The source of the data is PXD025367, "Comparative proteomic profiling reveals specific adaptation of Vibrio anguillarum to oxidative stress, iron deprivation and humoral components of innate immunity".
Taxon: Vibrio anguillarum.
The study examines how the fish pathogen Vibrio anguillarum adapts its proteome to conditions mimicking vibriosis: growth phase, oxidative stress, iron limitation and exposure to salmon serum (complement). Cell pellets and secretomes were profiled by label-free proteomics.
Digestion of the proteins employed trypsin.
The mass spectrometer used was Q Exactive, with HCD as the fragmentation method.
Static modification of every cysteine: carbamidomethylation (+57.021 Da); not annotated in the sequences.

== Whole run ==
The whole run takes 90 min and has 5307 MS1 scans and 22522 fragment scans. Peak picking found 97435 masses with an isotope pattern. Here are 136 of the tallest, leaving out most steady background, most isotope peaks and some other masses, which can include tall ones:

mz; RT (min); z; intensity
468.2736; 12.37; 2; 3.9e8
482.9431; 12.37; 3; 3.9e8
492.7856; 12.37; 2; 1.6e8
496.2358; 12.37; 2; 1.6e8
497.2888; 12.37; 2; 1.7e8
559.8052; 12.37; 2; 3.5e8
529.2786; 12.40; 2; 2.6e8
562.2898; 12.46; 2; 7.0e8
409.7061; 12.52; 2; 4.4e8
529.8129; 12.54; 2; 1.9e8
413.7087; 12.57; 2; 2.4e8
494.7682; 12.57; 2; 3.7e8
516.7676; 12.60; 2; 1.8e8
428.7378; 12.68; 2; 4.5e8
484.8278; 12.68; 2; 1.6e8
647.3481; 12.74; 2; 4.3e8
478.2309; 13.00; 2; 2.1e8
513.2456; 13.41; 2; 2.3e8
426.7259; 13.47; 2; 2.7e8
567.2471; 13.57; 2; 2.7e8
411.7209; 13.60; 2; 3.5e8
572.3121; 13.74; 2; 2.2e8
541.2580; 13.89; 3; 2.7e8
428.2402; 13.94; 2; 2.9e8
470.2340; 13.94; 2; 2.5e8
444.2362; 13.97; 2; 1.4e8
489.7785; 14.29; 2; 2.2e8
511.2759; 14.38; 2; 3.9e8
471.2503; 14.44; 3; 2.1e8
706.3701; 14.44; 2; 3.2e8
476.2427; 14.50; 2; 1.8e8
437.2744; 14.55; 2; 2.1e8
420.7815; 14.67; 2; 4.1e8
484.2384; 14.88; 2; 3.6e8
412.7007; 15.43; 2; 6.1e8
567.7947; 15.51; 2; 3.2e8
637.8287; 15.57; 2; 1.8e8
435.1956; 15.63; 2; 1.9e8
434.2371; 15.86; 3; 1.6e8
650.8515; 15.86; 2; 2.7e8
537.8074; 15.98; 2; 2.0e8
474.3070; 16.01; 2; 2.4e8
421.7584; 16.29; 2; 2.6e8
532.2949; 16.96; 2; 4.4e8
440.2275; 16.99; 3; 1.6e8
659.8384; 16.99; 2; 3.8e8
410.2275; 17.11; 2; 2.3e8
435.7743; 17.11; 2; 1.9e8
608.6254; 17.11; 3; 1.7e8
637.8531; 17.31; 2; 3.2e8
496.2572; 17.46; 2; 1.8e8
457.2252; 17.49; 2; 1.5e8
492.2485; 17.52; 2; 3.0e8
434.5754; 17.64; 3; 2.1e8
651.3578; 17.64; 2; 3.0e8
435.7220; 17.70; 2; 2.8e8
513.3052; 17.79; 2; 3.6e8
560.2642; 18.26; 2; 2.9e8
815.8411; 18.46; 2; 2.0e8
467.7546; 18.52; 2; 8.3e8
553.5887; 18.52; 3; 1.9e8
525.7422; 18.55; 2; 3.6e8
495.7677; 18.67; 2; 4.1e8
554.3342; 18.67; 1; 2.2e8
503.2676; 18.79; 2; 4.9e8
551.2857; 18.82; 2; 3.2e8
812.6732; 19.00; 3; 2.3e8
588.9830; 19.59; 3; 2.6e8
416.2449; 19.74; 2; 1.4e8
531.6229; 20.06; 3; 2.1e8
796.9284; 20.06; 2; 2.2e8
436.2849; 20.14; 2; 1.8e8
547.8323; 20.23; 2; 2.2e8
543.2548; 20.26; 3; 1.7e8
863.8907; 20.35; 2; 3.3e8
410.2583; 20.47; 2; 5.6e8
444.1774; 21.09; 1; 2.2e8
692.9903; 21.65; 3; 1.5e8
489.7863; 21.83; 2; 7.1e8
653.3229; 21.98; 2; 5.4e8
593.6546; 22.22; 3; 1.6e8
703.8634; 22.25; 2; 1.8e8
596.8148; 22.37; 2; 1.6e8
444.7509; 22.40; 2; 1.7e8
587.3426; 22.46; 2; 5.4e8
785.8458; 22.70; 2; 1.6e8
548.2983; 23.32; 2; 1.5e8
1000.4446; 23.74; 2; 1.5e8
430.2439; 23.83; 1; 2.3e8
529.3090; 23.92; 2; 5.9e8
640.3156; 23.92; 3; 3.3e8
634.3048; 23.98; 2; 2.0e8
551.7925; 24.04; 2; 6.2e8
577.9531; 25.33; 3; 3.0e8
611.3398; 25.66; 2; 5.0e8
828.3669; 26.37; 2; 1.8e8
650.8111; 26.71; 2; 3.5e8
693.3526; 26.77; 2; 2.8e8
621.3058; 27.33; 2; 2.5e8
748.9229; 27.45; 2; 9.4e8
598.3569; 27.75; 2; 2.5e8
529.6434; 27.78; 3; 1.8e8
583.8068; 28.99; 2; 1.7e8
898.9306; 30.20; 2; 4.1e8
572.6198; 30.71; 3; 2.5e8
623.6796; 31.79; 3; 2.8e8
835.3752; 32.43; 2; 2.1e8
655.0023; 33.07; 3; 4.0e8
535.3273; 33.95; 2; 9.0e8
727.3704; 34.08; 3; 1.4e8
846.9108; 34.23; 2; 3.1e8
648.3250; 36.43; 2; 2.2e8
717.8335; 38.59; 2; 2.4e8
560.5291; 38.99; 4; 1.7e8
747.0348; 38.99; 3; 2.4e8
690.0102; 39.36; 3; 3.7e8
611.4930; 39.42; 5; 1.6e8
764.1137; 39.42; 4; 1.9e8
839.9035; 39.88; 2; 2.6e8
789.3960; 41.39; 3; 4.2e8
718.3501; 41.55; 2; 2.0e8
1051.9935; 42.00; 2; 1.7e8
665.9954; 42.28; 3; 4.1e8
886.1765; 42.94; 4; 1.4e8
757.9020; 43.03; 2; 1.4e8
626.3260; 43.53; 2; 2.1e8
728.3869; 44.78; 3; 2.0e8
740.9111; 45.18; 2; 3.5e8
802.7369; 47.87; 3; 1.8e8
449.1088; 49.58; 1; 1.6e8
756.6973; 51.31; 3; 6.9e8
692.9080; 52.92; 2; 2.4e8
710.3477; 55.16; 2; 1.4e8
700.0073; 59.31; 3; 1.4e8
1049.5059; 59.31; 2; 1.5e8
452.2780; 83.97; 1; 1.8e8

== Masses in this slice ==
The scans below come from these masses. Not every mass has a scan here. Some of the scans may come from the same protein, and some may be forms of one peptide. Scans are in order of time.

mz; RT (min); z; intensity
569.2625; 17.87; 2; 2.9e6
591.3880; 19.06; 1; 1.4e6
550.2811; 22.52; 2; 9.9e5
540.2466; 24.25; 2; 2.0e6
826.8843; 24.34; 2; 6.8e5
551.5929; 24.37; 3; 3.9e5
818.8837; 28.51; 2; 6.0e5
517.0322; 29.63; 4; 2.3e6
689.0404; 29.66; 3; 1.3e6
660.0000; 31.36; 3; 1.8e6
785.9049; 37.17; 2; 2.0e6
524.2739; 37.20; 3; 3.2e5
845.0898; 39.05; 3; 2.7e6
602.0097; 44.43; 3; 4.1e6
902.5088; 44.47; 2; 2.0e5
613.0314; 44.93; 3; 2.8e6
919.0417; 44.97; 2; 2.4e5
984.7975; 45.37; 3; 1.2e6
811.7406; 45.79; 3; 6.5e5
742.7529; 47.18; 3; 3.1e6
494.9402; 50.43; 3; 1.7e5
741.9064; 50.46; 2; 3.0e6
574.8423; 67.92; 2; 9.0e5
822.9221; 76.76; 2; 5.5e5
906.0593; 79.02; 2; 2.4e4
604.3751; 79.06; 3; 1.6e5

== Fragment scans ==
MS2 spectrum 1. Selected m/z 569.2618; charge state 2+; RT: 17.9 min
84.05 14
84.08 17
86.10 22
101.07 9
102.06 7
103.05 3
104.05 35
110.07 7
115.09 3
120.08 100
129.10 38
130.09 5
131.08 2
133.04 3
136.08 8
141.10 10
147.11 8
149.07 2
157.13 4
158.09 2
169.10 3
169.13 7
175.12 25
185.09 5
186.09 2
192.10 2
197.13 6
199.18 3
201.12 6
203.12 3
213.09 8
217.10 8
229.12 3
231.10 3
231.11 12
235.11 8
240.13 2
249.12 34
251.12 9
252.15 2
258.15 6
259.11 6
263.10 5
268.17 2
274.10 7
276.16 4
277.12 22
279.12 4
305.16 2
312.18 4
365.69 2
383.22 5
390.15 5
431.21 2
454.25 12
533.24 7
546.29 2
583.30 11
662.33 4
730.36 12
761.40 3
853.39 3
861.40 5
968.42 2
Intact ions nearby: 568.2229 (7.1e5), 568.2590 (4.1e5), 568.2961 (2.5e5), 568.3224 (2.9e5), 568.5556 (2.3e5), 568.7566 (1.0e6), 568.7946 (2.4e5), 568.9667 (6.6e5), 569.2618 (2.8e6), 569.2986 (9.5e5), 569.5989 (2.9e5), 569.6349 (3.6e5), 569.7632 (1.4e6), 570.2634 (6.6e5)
Ranked matches:
1. EFMFEAAHR, 99%
Peaks accounted for:
ion	m/z
y1	175.12
y2	312.18
y3	383.22
y4	454.25
y5	583.30
y6	730.36
y6++	365.69
y7	861.40
y7++	431.21
b2	277.12
y1-NH3	158.09
b2-H2O	259.11
b3-H2O	390.15
a1	102.06
a2	249.12
internal FM-CO	251.12
internal FM	279.12
imm. E-H2O	84.05
imm. M	104.05
imm. H	110.07
imm. F	120.08

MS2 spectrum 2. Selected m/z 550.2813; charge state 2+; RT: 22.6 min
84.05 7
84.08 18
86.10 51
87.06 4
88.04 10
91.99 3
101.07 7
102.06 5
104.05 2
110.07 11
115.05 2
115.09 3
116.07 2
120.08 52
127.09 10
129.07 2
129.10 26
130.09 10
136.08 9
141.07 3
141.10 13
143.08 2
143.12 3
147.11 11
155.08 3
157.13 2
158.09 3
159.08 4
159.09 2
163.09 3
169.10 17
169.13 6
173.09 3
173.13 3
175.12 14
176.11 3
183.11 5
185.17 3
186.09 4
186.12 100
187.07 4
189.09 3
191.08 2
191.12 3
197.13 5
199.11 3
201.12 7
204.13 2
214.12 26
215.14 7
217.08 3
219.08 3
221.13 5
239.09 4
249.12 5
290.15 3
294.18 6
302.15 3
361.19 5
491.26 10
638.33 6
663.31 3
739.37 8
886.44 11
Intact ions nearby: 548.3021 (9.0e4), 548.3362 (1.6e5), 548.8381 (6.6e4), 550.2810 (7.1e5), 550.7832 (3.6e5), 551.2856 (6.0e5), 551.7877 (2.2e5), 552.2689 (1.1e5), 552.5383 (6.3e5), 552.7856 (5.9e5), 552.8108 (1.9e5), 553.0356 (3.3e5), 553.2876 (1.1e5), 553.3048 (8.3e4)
Ranked matches: no confident match

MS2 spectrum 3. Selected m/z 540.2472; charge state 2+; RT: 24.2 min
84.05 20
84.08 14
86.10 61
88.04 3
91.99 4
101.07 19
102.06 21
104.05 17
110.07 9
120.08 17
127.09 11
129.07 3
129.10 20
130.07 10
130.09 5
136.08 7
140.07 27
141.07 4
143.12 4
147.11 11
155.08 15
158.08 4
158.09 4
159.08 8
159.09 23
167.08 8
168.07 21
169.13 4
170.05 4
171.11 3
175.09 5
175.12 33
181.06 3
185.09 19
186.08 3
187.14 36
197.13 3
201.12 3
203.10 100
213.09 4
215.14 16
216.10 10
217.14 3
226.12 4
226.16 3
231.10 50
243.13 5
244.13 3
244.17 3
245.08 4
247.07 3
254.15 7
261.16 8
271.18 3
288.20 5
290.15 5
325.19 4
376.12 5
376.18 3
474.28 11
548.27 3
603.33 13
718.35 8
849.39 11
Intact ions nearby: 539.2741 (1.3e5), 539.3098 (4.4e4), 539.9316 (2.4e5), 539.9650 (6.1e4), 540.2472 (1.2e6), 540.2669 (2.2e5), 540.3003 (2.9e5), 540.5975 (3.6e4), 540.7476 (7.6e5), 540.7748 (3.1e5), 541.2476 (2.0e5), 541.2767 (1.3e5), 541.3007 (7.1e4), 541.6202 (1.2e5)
Ranked matches:
1. TEMDEWIR, 99%
Peaks accounted for:
ion	m/z
y1	175.12
y2	288.20
y3	474.28
y4	603.33
y5	718.35
y6	849.39
b2	231.10
y1-NH3	158.09
y2-NH3	271.18
b2-H2O	213.09
a2	203.10
internal DE	245.08
internal MD	247.07
internal EMD	376.12
imm. E-H2O	84.05
imm. L/I	86.10
imm. D	88.04
imm. E	102.06
imm. M	104.05
imm. W	159.09

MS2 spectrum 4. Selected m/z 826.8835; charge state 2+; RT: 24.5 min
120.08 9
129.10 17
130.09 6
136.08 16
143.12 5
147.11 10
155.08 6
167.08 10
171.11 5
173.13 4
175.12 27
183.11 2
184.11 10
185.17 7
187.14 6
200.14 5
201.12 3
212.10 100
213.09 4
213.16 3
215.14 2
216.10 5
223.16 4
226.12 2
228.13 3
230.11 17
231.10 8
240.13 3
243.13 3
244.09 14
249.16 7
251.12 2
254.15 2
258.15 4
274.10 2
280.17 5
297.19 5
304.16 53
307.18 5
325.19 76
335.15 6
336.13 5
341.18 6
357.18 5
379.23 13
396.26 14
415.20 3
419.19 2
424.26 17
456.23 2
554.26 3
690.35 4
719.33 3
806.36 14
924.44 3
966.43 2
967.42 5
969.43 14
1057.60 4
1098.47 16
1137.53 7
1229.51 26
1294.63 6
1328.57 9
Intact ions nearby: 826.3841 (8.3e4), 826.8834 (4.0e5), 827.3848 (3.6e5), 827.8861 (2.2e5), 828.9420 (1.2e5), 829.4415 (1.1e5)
Ranked matches:
1. PNLVMEYSNSVDER, 99%
Peaks accounted for:
ion	m/z
y1	175.12
y2	304.16
y3	419.19
y6	719.33
y7	806.36
y8	969.43
y9	1098.47
y10	1229.51
y11	1328.57
b2	212.10
b3	325.19
b4	424.26
b3-H2O	307.18
a2	184.11
a3	297.19
a4	396.26
internal LV-CO	185.17
internal NL-CO	200.14
internal LV	213.16
internal NL	228.13
imm. Y	136.08

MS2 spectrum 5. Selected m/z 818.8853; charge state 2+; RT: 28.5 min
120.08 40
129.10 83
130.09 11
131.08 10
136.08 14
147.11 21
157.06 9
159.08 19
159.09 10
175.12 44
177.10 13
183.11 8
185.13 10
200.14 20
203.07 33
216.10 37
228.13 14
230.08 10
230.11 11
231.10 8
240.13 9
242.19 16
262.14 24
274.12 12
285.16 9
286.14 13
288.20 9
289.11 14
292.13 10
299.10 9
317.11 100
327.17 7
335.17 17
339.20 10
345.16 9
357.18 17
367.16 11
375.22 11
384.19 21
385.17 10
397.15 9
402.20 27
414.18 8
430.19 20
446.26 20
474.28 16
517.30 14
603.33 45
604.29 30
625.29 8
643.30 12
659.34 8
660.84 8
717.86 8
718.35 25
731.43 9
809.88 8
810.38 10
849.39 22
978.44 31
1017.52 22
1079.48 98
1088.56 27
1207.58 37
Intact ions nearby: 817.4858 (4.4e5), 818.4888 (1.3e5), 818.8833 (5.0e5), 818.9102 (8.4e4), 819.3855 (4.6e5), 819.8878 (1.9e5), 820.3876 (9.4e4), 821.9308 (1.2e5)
Against scan 3, the neutral mass is about 557.28 Da heavier. Recurring here: scan 3's y1, y2, y3, y4, y5 and y6.
Ranked matches:
1. SDNLKTEMDEWIR, 99%
Peaks accounted for:
ion	m/z
y1	175.12
y2	288.20
y3	474.28
y4	603.33
y5	718.35
y6	849.39
y7	978.44
y8	1079.48
y9	1207.58
y9++	604.29
y10++	660.84
y11++	717.86
b2	203.07
b3	317.11
b4	430.19
b6	659.34
b3-H2O	299.10
a3	289.11
a4	402.20
p-H2O++	809.88
internal NL-CO	200.14
internal NL	228.13
internal DN	230.08
internal TE	231.10
internal LK	242.19
imm. W	159.09
p-H2O++ isotope	810.38
Another precursor seems to contribute: SAGFSVAGGGDTLAAIDK [z=2] - y1 147.11, b2 159.08, b3 216.10, y2 262.14, y3 375.22, y4 446.26, y5 517.30, y7 731.43, y11 1017.52, y12 1088.56

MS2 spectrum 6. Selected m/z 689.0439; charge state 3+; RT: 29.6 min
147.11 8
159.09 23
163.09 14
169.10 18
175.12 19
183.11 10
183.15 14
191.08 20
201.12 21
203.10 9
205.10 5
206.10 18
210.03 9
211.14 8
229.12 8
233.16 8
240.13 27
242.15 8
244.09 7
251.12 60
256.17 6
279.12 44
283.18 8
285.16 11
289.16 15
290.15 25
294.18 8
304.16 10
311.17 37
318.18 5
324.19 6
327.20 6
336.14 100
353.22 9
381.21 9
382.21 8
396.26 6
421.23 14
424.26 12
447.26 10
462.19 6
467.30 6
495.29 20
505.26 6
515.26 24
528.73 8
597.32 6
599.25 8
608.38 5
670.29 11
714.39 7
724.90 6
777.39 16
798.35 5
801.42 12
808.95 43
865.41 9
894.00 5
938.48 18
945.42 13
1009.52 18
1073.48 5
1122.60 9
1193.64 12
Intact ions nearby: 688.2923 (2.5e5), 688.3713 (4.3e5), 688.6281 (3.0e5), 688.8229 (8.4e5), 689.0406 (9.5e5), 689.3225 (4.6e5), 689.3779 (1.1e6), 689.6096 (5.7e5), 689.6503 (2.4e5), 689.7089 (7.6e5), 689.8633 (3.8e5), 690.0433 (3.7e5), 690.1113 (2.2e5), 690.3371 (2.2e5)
Ranked matches:
1. MFGLPAAAIAIAHSAKPENR, 99%
Peaks accounted for:
ion	m/z
y1	175.12
y2	289.16
y4	515.26
y6	714.39
y7	801.42
y8	938.48
y9	1009.52
y9++	505.26
y10	1122.60
y11	1193.64
y11++	597.32
y14++	724.90
y16++	808.95
y18++	894.00
b2	279.12
b3	336.14
a2	251.12
internal PA	169.10
internal LP-CO	183.15
internal FG	205.10
internal LP	211.14
internal PAA	240.13
internal EN	244.09
internal AAI	256.17
internal PAAA	311.17
internal FGL	318.18
internal AAAI	327.20
internal LPAA	353.22
internal PAAAI	424.26
internal PAAAIA	495.29

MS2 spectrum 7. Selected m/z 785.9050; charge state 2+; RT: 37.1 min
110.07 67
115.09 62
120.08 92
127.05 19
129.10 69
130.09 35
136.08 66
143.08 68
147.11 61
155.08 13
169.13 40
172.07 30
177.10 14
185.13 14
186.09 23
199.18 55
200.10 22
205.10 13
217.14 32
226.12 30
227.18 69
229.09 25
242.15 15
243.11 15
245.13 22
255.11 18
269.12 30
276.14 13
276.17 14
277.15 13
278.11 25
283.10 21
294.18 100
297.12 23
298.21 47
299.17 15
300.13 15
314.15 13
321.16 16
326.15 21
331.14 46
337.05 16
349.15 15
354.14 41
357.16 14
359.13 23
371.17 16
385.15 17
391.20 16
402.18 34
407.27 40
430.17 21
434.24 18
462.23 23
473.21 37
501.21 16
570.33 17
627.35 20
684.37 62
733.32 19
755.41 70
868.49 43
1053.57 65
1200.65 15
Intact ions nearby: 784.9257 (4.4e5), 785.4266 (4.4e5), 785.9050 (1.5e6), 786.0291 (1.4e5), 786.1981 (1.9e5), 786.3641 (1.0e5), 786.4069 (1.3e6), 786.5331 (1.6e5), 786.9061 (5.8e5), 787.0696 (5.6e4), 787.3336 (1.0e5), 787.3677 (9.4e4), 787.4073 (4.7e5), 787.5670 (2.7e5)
Ranked matches:
1. AAGNGFGQLAGGYLFK, 99%
Peaks accounted for:
ion	m/z
y1	147.11
y2	294.18
y3	407.27
y4	570.33
y5	627.35
y6	684.37
y7	755.41
y8	868.49
y10	1053.57
y11	1200.65
b2	143.08
b3	200.10
b4	314.15
b5	371.17
y1-H2O	129.10
y1-NH3	130.09
y2-H2O	276.17
y2-NH3	277.15
b4-NH3	297.12
b5-NH3	354.14
b6-NH3	501.21
a2	115.09
internal GN	172.07
internal GF-CO	177.10
internal LA	185.13
internal GQ	186.09
internal GF	205.10
internal GNG	229.09
internal QL	242.15
internal AGN	243.11
internal GGY	278.11
internal GQL	299.17
internal AGNG	300.13
internal AGGY	349.15
internal GGYL	391.20
imm. F	120.08
imm. Y	136.08

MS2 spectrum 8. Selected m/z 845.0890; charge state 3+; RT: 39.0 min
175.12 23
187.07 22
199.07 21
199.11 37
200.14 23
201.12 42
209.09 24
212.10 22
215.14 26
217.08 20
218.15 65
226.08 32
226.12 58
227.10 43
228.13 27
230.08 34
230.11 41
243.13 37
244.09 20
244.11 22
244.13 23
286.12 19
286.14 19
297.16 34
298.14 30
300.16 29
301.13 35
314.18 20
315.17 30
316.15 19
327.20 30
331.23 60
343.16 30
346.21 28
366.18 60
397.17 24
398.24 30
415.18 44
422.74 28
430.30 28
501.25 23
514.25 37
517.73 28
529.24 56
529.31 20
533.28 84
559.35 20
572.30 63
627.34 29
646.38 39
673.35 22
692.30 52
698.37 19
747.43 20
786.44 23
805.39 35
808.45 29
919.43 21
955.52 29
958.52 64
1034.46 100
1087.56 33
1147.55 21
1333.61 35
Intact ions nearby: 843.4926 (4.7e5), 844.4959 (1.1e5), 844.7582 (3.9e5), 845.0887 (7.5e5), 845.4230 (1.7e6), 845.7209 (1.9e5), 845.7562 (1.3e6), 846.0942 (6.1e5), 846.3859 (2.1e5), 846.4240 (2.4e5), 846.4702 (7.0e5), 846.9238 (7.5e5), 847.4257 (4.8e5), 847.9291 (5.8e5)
Ranked matches:
1. LDHYYLNDIEGLENPTSEVLAK, 99%
Peaks accounted for:
ion	m/z
y2	218.15
y3	331.23
y4	430.30
y5	559.35
y6	646.38
y7	747.43
y8++	422.74
y9	958.52
y10	1087.56
b3	366.18
b4	529.24
b5	692.30
b6	805.39
b7	919.43
b8	1034.46
b8++	517.73
b9	1147.55
b11	1333.61
y2-H2O	200.14
a2	201.12
a4	501.25
internal PTS	286.14
internal SEV-H2O	298.14
internal IEG	300.16
internal SEV	316.15
internal LND	343.16
internal DIEG	415.18
internal PTSEV	514.25
internal PTSEVL	627.34

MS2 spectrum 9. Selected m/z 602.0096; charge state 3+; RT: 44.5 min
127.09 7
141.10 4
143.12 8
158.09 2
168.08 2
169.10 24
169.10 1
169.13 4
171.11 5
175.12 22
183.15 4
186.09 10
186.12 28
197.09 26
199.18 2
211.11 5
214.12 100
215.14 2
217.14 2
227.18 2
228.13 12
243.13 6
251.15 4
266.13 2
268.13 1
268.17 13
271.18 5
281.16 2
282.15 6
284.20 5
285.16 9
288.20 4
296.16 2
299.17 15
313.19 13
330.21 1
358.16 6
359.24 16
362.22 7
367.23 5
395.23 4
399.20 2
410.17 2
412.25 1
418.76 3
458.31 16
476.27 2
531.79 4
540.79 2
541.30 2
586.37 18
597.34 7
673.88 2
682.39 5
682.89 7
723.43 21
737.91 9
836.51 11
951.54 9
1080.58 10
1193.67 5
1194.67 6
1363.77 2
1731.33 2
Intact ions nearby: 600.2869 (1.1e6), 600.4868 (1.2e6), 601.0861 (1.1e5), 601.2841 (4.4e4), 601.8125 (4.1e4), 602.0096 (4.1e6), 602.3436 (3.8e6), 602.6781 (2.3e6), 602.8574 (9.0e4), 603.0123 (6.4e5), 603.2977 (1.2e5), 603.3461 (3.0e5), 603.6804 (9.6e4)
Ranked matches:
1. VNVQGLLEDLHQVALR, 99%
Peaks accounted for:
ion	m/z
y1	175.12
y2	288.20
y3	359.24
y4	458.31
y5	586.37
y6	723.43
y6++	362.22
y7	836.51
y7++	418.76
y8	951.54
y8++	476.27
y9	1080.58
y9++	540.79
y10	1193.67
y10++	597.34
y12	1363.77
y12++	682.39
b2	214.12
b3	313.19
y1-NH3	158.09
y2-NH3	271.18
y9-H2O++	531.79
y12-NH3++	673.88
y13-NH3++	737.91
b2-NH3	197.09
b3-NH3	296.16
a2	186.12
internal GL-CO	143.12
internal GL	171.11
internal QG	186.09
internal LL-CO	199.18
internal LE-CO	215.14
internal LL	227.18
internal VQ	228.13
internal LE	243.13
internal LH	251.15
internal HQ	266.13
internal GLL	284.20
internal VQG	285.16
internal QGL	299.17
internal LED	358.16
internal NVQG	399.20
y9++ isotope	541.30
y12++ isotope	682.89
y10 isotope	1194.67

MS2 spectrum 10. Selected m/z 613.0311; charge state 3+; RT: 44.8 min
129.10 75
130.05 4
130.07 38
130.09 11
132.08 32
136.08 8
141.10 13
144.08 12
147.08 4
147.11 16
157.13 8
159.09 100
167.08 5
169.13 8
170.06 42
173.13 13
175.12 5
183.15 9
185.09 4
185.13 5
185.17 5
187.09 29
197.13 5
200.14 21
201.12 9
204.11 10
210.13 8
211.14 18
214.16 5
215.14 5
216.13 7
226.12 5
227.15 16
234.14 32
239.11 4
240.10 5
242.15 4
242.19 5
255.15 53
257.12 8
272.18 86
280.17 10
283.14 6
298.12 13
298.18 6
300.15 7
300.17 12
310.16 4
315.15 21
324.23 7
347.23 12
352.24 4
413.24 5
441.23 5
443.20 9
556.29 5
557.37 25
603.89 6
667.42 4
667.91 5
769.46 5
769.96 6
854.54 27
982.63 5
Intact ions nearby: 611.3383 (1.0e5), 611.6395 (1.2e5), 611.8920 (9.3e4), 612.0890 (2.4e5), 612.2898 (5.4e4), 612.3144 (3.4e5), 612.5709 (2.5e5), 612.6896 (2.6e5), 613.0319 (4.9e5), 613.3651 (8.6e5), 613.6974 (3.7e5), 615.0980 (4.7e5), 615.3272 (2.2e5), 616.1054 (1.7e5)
Ranked matches:
1. WIWQQLKPSLPLLSK, 99%
Peaks accounted for:
ion	m/z
y1	147.11
y2	234.14
y3	347.23
y5	557.37
y8	854.54
y9	982.63
y13++	769.46
b2	300.17
y1-H2O	129.10
y1-NH3	130.09
y2-H2O	216.13
y12-H2O++	667.42
y12-NH3++	667.91
a2	272.18
internal PSL-H2O	280.17
internal PSL	298.18
internal LPL	324.23
internal WQQ	443.20
internal IWQQ	556.29
imm. W	159.09
y13++ isotope	769.96

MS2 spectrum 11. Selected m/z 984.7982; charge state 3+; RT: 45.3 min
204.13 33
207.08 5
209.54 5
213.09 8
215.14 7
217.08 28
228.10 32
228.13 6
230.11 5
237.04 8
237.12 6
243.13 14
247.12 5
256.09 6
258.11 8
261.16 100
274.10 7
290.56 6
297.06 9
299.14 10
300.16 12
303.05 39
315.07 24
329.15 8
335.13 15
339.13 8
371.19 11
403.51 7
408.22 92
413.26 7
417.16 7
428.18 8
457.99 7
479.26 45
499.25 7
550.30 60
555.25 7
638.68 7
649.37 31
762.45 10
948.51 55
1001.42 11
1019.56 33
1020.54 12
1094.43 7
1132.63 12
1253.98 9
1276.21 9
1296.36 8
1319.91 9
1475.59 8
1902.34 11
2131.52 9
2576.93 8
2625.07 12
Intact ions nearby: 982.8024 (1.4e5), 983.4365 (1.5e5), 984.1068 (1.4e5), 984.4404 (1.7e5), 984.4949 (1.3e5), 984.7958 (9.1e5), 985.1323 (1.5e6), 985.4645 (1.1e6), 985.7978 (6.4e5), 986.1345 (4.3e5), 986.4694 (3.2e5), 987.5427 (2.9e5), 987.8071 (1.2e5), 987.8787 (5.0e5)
Ranked matches:
1. TPGREDESEEASSATGSELAGELVAAFGGK, 90%
Peaks accounted for:
ion	m/z
y2	204.13
y3	261.16
y4	408.22
y5	479.26
y6	550.30
y7	649.37
y8	762.45
y10	948.51
y11	1019.56
y12	1132.63
b9	1001.42
b8-NH3++	428.18
a3	228.13
internal EL-CO	215.14
internal ES	217.08
internal ATG	230.11
internal EL	243.13
internal GSE-H2O	256.09
internal AGE	258.11
internal GSE	274.10
internal GEL	300.16
internal ELAG	371.19
internal SEEA	417.16
internal PGRED	555.25

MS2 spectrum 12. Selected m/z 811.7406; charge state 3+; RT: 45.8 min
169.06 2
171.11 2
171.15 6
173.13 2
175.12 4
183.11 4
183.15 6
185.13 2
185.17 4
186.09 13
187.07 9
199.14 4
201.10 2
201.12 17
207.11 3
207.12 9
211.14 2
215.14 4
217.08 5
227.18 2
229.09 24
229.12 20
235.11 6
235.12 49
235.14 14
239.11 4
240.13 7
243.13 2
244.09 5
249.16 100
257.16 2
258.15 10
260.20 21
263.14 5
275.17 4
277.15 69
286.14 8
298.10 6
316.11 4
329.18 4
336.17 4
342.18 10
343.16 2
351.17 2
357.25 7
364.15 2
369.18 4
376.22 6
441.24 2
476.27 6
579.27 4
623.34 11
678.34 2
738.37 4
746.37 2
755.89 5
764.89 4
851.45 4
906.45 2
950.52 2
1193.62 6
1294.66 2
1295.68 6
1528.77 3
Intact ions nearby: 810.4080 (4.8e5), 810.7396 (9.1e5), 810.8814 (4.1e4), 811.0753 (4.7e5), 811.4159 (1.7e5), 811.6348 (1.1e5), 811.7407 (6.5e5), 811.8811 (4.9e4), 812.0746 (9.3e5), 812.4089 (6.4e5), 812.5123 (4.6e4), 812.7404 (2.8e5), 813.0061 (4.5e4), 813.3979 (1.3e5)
Ranked matches:
1. LYVEGEVDPHTGWVIDFSEIK, 99%
Peaks accounted for:
ion	m/z
y2	260.20
y4	476.27
y5	623.34
y6	738.37
y7	851.45
y8	950.52
y10	1193.62
y11	1294.66
y13	1528.77
y13++	764.89
b2	277.15
b3	376.22
y13-H2O++	755.89
a2	249.16
internal EG-H2O	169.06
internal EG	187.07
internal VE-CO	201.12
internal FS-CO	207.11
internal PH-CO	207.12
internal EI-CO	215.14
internal SE	217.08
internal VE	229.12
internal FS	235.11
internal PH	235.12
internal YV-CO	235.14
internal HT	239.11
internal EI	243.13
internal YV	263.14
internal VEG	286.14
internal EGE-H2O	298.10
internal EGE	316.11
internal PHT	336.17
internal FSE	364.15
internal PHTGW	579.27
internal PHTGWV	678.34

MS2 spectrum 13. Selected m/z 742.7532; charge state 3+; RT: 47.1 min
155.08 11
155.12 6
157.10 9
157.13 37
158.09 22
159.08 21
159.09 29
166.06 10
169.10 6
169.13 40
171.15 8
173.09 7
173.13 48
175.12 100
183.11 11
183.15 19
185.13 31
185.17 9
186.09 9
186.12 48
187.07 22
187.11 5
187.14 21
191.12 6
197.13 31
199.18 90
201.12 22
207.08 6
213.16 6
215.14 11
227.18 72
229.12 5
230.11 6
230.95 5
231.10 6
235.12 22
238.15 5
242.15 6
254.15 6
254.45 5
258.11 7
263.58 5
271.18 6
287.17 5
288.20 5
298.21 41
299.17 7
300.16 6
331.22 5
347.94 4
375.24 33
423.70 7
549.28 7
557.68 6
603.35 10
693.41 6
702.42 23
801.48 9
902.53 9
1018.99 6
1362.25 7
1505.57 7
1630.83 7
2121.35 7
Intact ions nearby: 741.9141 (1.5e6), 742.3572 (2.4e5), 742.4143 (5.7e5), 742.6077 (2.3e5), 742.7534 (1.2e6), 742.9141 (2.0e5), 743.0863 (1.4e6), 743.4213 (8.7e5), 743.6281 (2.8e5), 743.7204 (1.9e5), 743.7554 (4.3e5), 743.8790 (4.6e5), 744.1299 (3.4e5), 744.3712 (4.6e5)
Ranked matches:
1. TGKPVTEQGELLATVVLDSIR, 99%
Peaks accounted for:
ion	m/z
y1	175.12
y2	288.20
y3	375.24
y5	603.35
y6	702.42
y7	801.48
y8	902.53
y13++	693.41
b2	159.08
b3	287.17
b5++	242.15
y1-NH3	158.09
y2-NH3	271.18
internal LLA	298.21
internal GEL	300.16

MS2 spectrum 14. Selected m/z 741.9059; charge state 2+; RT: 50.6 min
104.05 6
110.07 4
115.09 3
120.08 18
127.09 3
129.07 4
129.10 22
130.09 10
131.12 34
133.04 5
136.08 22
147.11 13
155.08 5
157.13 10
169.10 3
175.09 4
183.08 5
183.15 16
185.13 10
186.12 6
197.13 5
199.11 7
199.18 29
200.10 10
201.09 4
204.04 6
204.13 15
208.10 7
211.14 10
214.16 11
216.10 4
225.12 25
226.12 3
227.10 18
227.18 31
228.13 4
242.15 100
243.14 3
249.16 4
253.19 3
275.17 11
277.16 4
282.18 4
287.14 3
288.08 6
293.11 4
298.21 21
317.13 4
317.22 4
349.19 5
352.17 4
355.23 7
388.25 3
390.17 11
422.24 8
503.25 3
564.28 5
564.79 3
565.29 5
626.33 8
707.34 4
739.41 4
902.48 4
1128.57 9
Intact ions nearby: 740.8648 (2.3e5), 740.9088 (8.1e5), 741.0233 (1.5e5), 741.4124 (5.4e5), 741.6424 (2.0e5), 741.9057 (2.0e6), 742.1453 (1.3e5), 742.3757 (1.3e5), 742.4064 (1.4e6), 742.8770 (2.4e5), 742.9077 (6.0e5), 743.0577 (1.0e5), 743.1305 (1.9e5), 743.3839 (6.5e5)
Ranked matches:
1. IQLPEYLGFFAGK, 99%
Peaks accounted for:
ion	m/z
y1	147.11
y2	204.13
y3	275.17
y4	422.24
y6	626.33
y7	739.41
y8	902.48
y10	1128.57
y10++	564.79
b2	242.15
b3	355.23
y1-H2O	129.10
y1-NH3	130.09
y2-H2O	186.12
b2-NH3	225.12
a2	214.16
internal AG	129.07
internal LP-CO	183.15
internal PE-CO	199.11
internal LP	211.14
internal PE	227.10
internal YL-CO	249.16
internal YL	277.16
internal EY	293.11
internal GFF	352.17
internal PEY	390.17
internal LPEY	503.25
internal PEYLGF	707.34
imm. F	120.08
imm. Y	136.08

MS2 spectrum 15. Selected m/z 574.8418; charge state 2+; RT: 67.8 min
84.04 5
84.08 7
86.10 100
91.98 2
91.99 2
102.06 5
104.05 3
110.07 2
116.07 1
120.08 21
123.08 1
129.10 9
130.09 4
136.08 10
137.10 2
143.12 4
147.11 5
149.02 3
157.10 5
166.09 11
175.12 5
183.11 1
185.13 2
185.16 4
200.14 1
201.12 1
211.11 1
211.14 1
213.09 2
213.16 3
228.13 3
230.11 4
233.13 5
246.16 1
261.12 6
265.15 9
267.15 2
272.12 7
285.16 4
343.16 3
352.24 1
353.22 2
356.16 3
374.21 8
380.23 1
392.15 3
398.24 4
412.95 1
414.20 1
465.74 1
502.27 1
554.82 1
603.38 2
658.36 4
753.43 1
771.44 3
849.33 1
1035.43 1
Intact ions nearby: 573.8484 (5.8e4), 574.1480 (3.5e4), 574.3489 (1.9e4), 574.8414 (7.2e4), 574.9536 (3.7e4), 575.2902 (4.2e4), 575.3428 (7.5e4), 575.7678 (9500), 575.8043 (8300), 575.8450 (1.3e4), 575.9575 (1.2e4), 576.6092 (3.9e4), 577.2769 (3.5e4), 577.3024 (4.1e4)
Ranked matches: none found

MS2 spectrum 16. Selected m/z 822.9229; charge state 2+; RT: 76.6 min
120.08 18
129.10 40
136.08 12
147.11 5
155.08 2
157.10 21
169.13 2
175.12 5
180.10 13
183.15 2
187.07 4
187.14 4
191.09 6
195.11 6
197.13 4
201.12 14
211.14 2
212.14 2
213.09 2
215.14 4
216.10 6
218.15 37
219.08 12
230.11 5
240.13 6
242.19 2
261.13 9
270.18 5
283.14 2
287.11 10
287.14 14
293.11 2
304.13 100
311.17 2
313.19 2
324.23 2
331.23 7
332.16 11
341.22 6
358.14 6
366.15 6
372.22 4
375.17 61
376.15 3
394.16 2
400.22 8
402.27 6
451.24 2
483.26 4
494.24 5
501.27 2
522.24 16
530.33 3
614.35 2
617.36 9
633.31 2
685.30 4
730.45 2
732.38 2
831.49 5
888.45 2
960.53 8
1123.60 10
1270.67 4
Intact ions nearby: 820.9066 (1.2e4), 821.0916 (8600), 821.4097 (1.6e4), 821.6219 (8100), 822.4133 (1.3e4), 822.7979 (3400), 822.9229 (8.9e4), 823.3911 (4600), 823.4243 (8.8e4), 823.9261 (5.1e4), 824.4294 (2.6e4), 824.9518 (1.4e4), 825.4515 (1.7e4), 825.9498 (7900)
Ranked matches: not identified

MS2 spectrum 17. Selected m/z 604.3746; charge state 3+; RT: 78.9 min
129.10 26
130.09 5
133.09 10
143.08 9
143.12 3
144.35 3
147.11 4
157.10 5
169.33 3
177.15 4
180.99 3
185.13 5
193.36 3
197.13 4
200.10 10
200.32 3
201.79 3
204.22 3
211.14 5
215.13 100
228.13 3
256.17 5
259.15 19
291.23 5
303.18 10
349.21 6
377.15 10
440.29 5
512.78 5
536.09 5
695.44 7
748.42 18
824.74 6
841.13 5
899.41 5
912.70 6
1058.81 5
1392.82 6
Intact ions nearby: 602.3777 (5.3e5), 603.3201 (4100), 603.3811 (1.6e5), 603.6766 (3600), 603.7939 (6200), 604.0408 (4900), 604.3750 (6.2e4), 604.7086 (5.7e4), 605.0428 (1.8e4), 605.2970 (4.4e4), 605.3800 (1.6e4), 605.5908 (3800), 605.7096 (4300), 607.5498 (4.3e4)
Ranked matches:
1. AAGVVALIIAALGVAATTTK, 90%
Peaks accounted for:
ion	m/z
y1	147.11
y3	349.21
y8	748.42
b2	143.08
b3	200.10
b8	695.44
y1-H2O	129.10
y1-NH3	130.09

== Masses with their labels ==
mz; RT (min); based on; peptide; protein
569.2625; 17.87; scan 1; EFMFEAAHR; queD
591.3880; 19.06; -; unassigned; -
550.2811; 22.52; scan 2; unassigned; -
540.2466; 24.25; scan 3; TEMDEWIR; ptsG
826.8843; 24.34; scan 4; PNLVMEYSNSVDER; 5-carboxymethyl-2-hydroxymuconate Delta-isomerase (A0A191W6R7)
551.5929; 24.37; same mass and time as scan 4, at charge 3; PNLVMEYSNSVDER; 5-carboxymethyl-2-hydroxymuconate Delta-isomerase (A0A191W6R7)
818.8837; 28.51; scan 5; SDNLKTEMDEWIR; ptsG
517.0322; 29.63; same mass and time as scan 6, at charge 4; MFGLPAAAIAIAHSAKPENR; ptsG
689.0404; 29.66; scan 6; MFGLPAAAIAIAHSAKPENR; ptsG
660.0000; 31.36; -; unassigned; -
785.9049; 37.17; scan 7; AAGNGFGQLAGGYLFK; ptsG
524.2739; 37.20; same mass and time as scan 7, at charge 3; AAGNGFGQLAGGYLFK; ptsG
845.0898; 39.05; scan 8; LDHYYLNDIEGLENPTSEVLAK; queD
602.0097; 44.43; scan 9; VNVQGLLEDLHQVALR; 5-carboxymethyl-2-hydroxymuconate Delta-isomerase (A0A191W6R7)
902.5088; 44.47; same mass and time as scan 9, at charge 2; VNVQGLLEDLHQVALR; 5-carboxymethyl-2-hydroxymuconate Delta-isomerase (A0A191W6R7)
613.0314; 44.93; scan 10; WIWQQLKPSLPLLSK; queD
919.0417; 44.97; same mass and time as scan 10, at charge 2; WIWQQLKPSLPLLSK; queD
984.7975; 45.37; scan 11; TPGREDESEEASSATGSELAGELVAAFGGK; ptsG
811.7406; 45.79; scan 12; LYVEGEVDPHTGWVIDFSEIK; queD
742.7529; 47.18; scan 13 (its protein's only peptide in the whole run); TGKPVTEQGELLATVVLDSIR; gmhB (rests on one peptide)
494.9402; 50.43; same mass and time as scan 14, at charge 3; IQLPEYLGFFAGK; ptsG
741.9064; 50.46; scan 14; IQLPEYLGFFAGK; ptsG
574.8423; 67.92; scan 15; unassigned; -
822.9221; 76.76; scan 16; unassigned; -
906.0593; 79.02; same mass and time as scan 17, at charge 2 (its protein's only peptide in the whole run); AAGVVALIIAALGVAATTTK; secE (rests on one peptide)
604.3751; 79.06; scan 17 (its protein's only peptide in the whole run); AAGVVALIIAALGVAATTTK; secE (rests on one peptide)

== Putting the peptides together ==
- Scans 1, 8, 10 and 12: 4 peptides of 6-carboxy-5,6,7,8-tetrahydropterin synthase (queD, A0A191W427). These scans cover residues 8-16, 38-58 and 68-104 of its 119 residues.
- Scans 3, 5, 6, 7, 11 and 14: 6 peptides of PTS system glucose-specific EIICB component (ptsG, A0AAW4B6E1). These scans cover residues 129-141, 240-275, 381-410 and 461-473 of its 476 residues.
- Scans 4 and 9: 2 peptides of 5-carboxymethyl-2-hydroxymuconate Delta-isomerase (DYL72_05985, A0A191W6R7). These scans cover residues 2-31 of its 115 residues.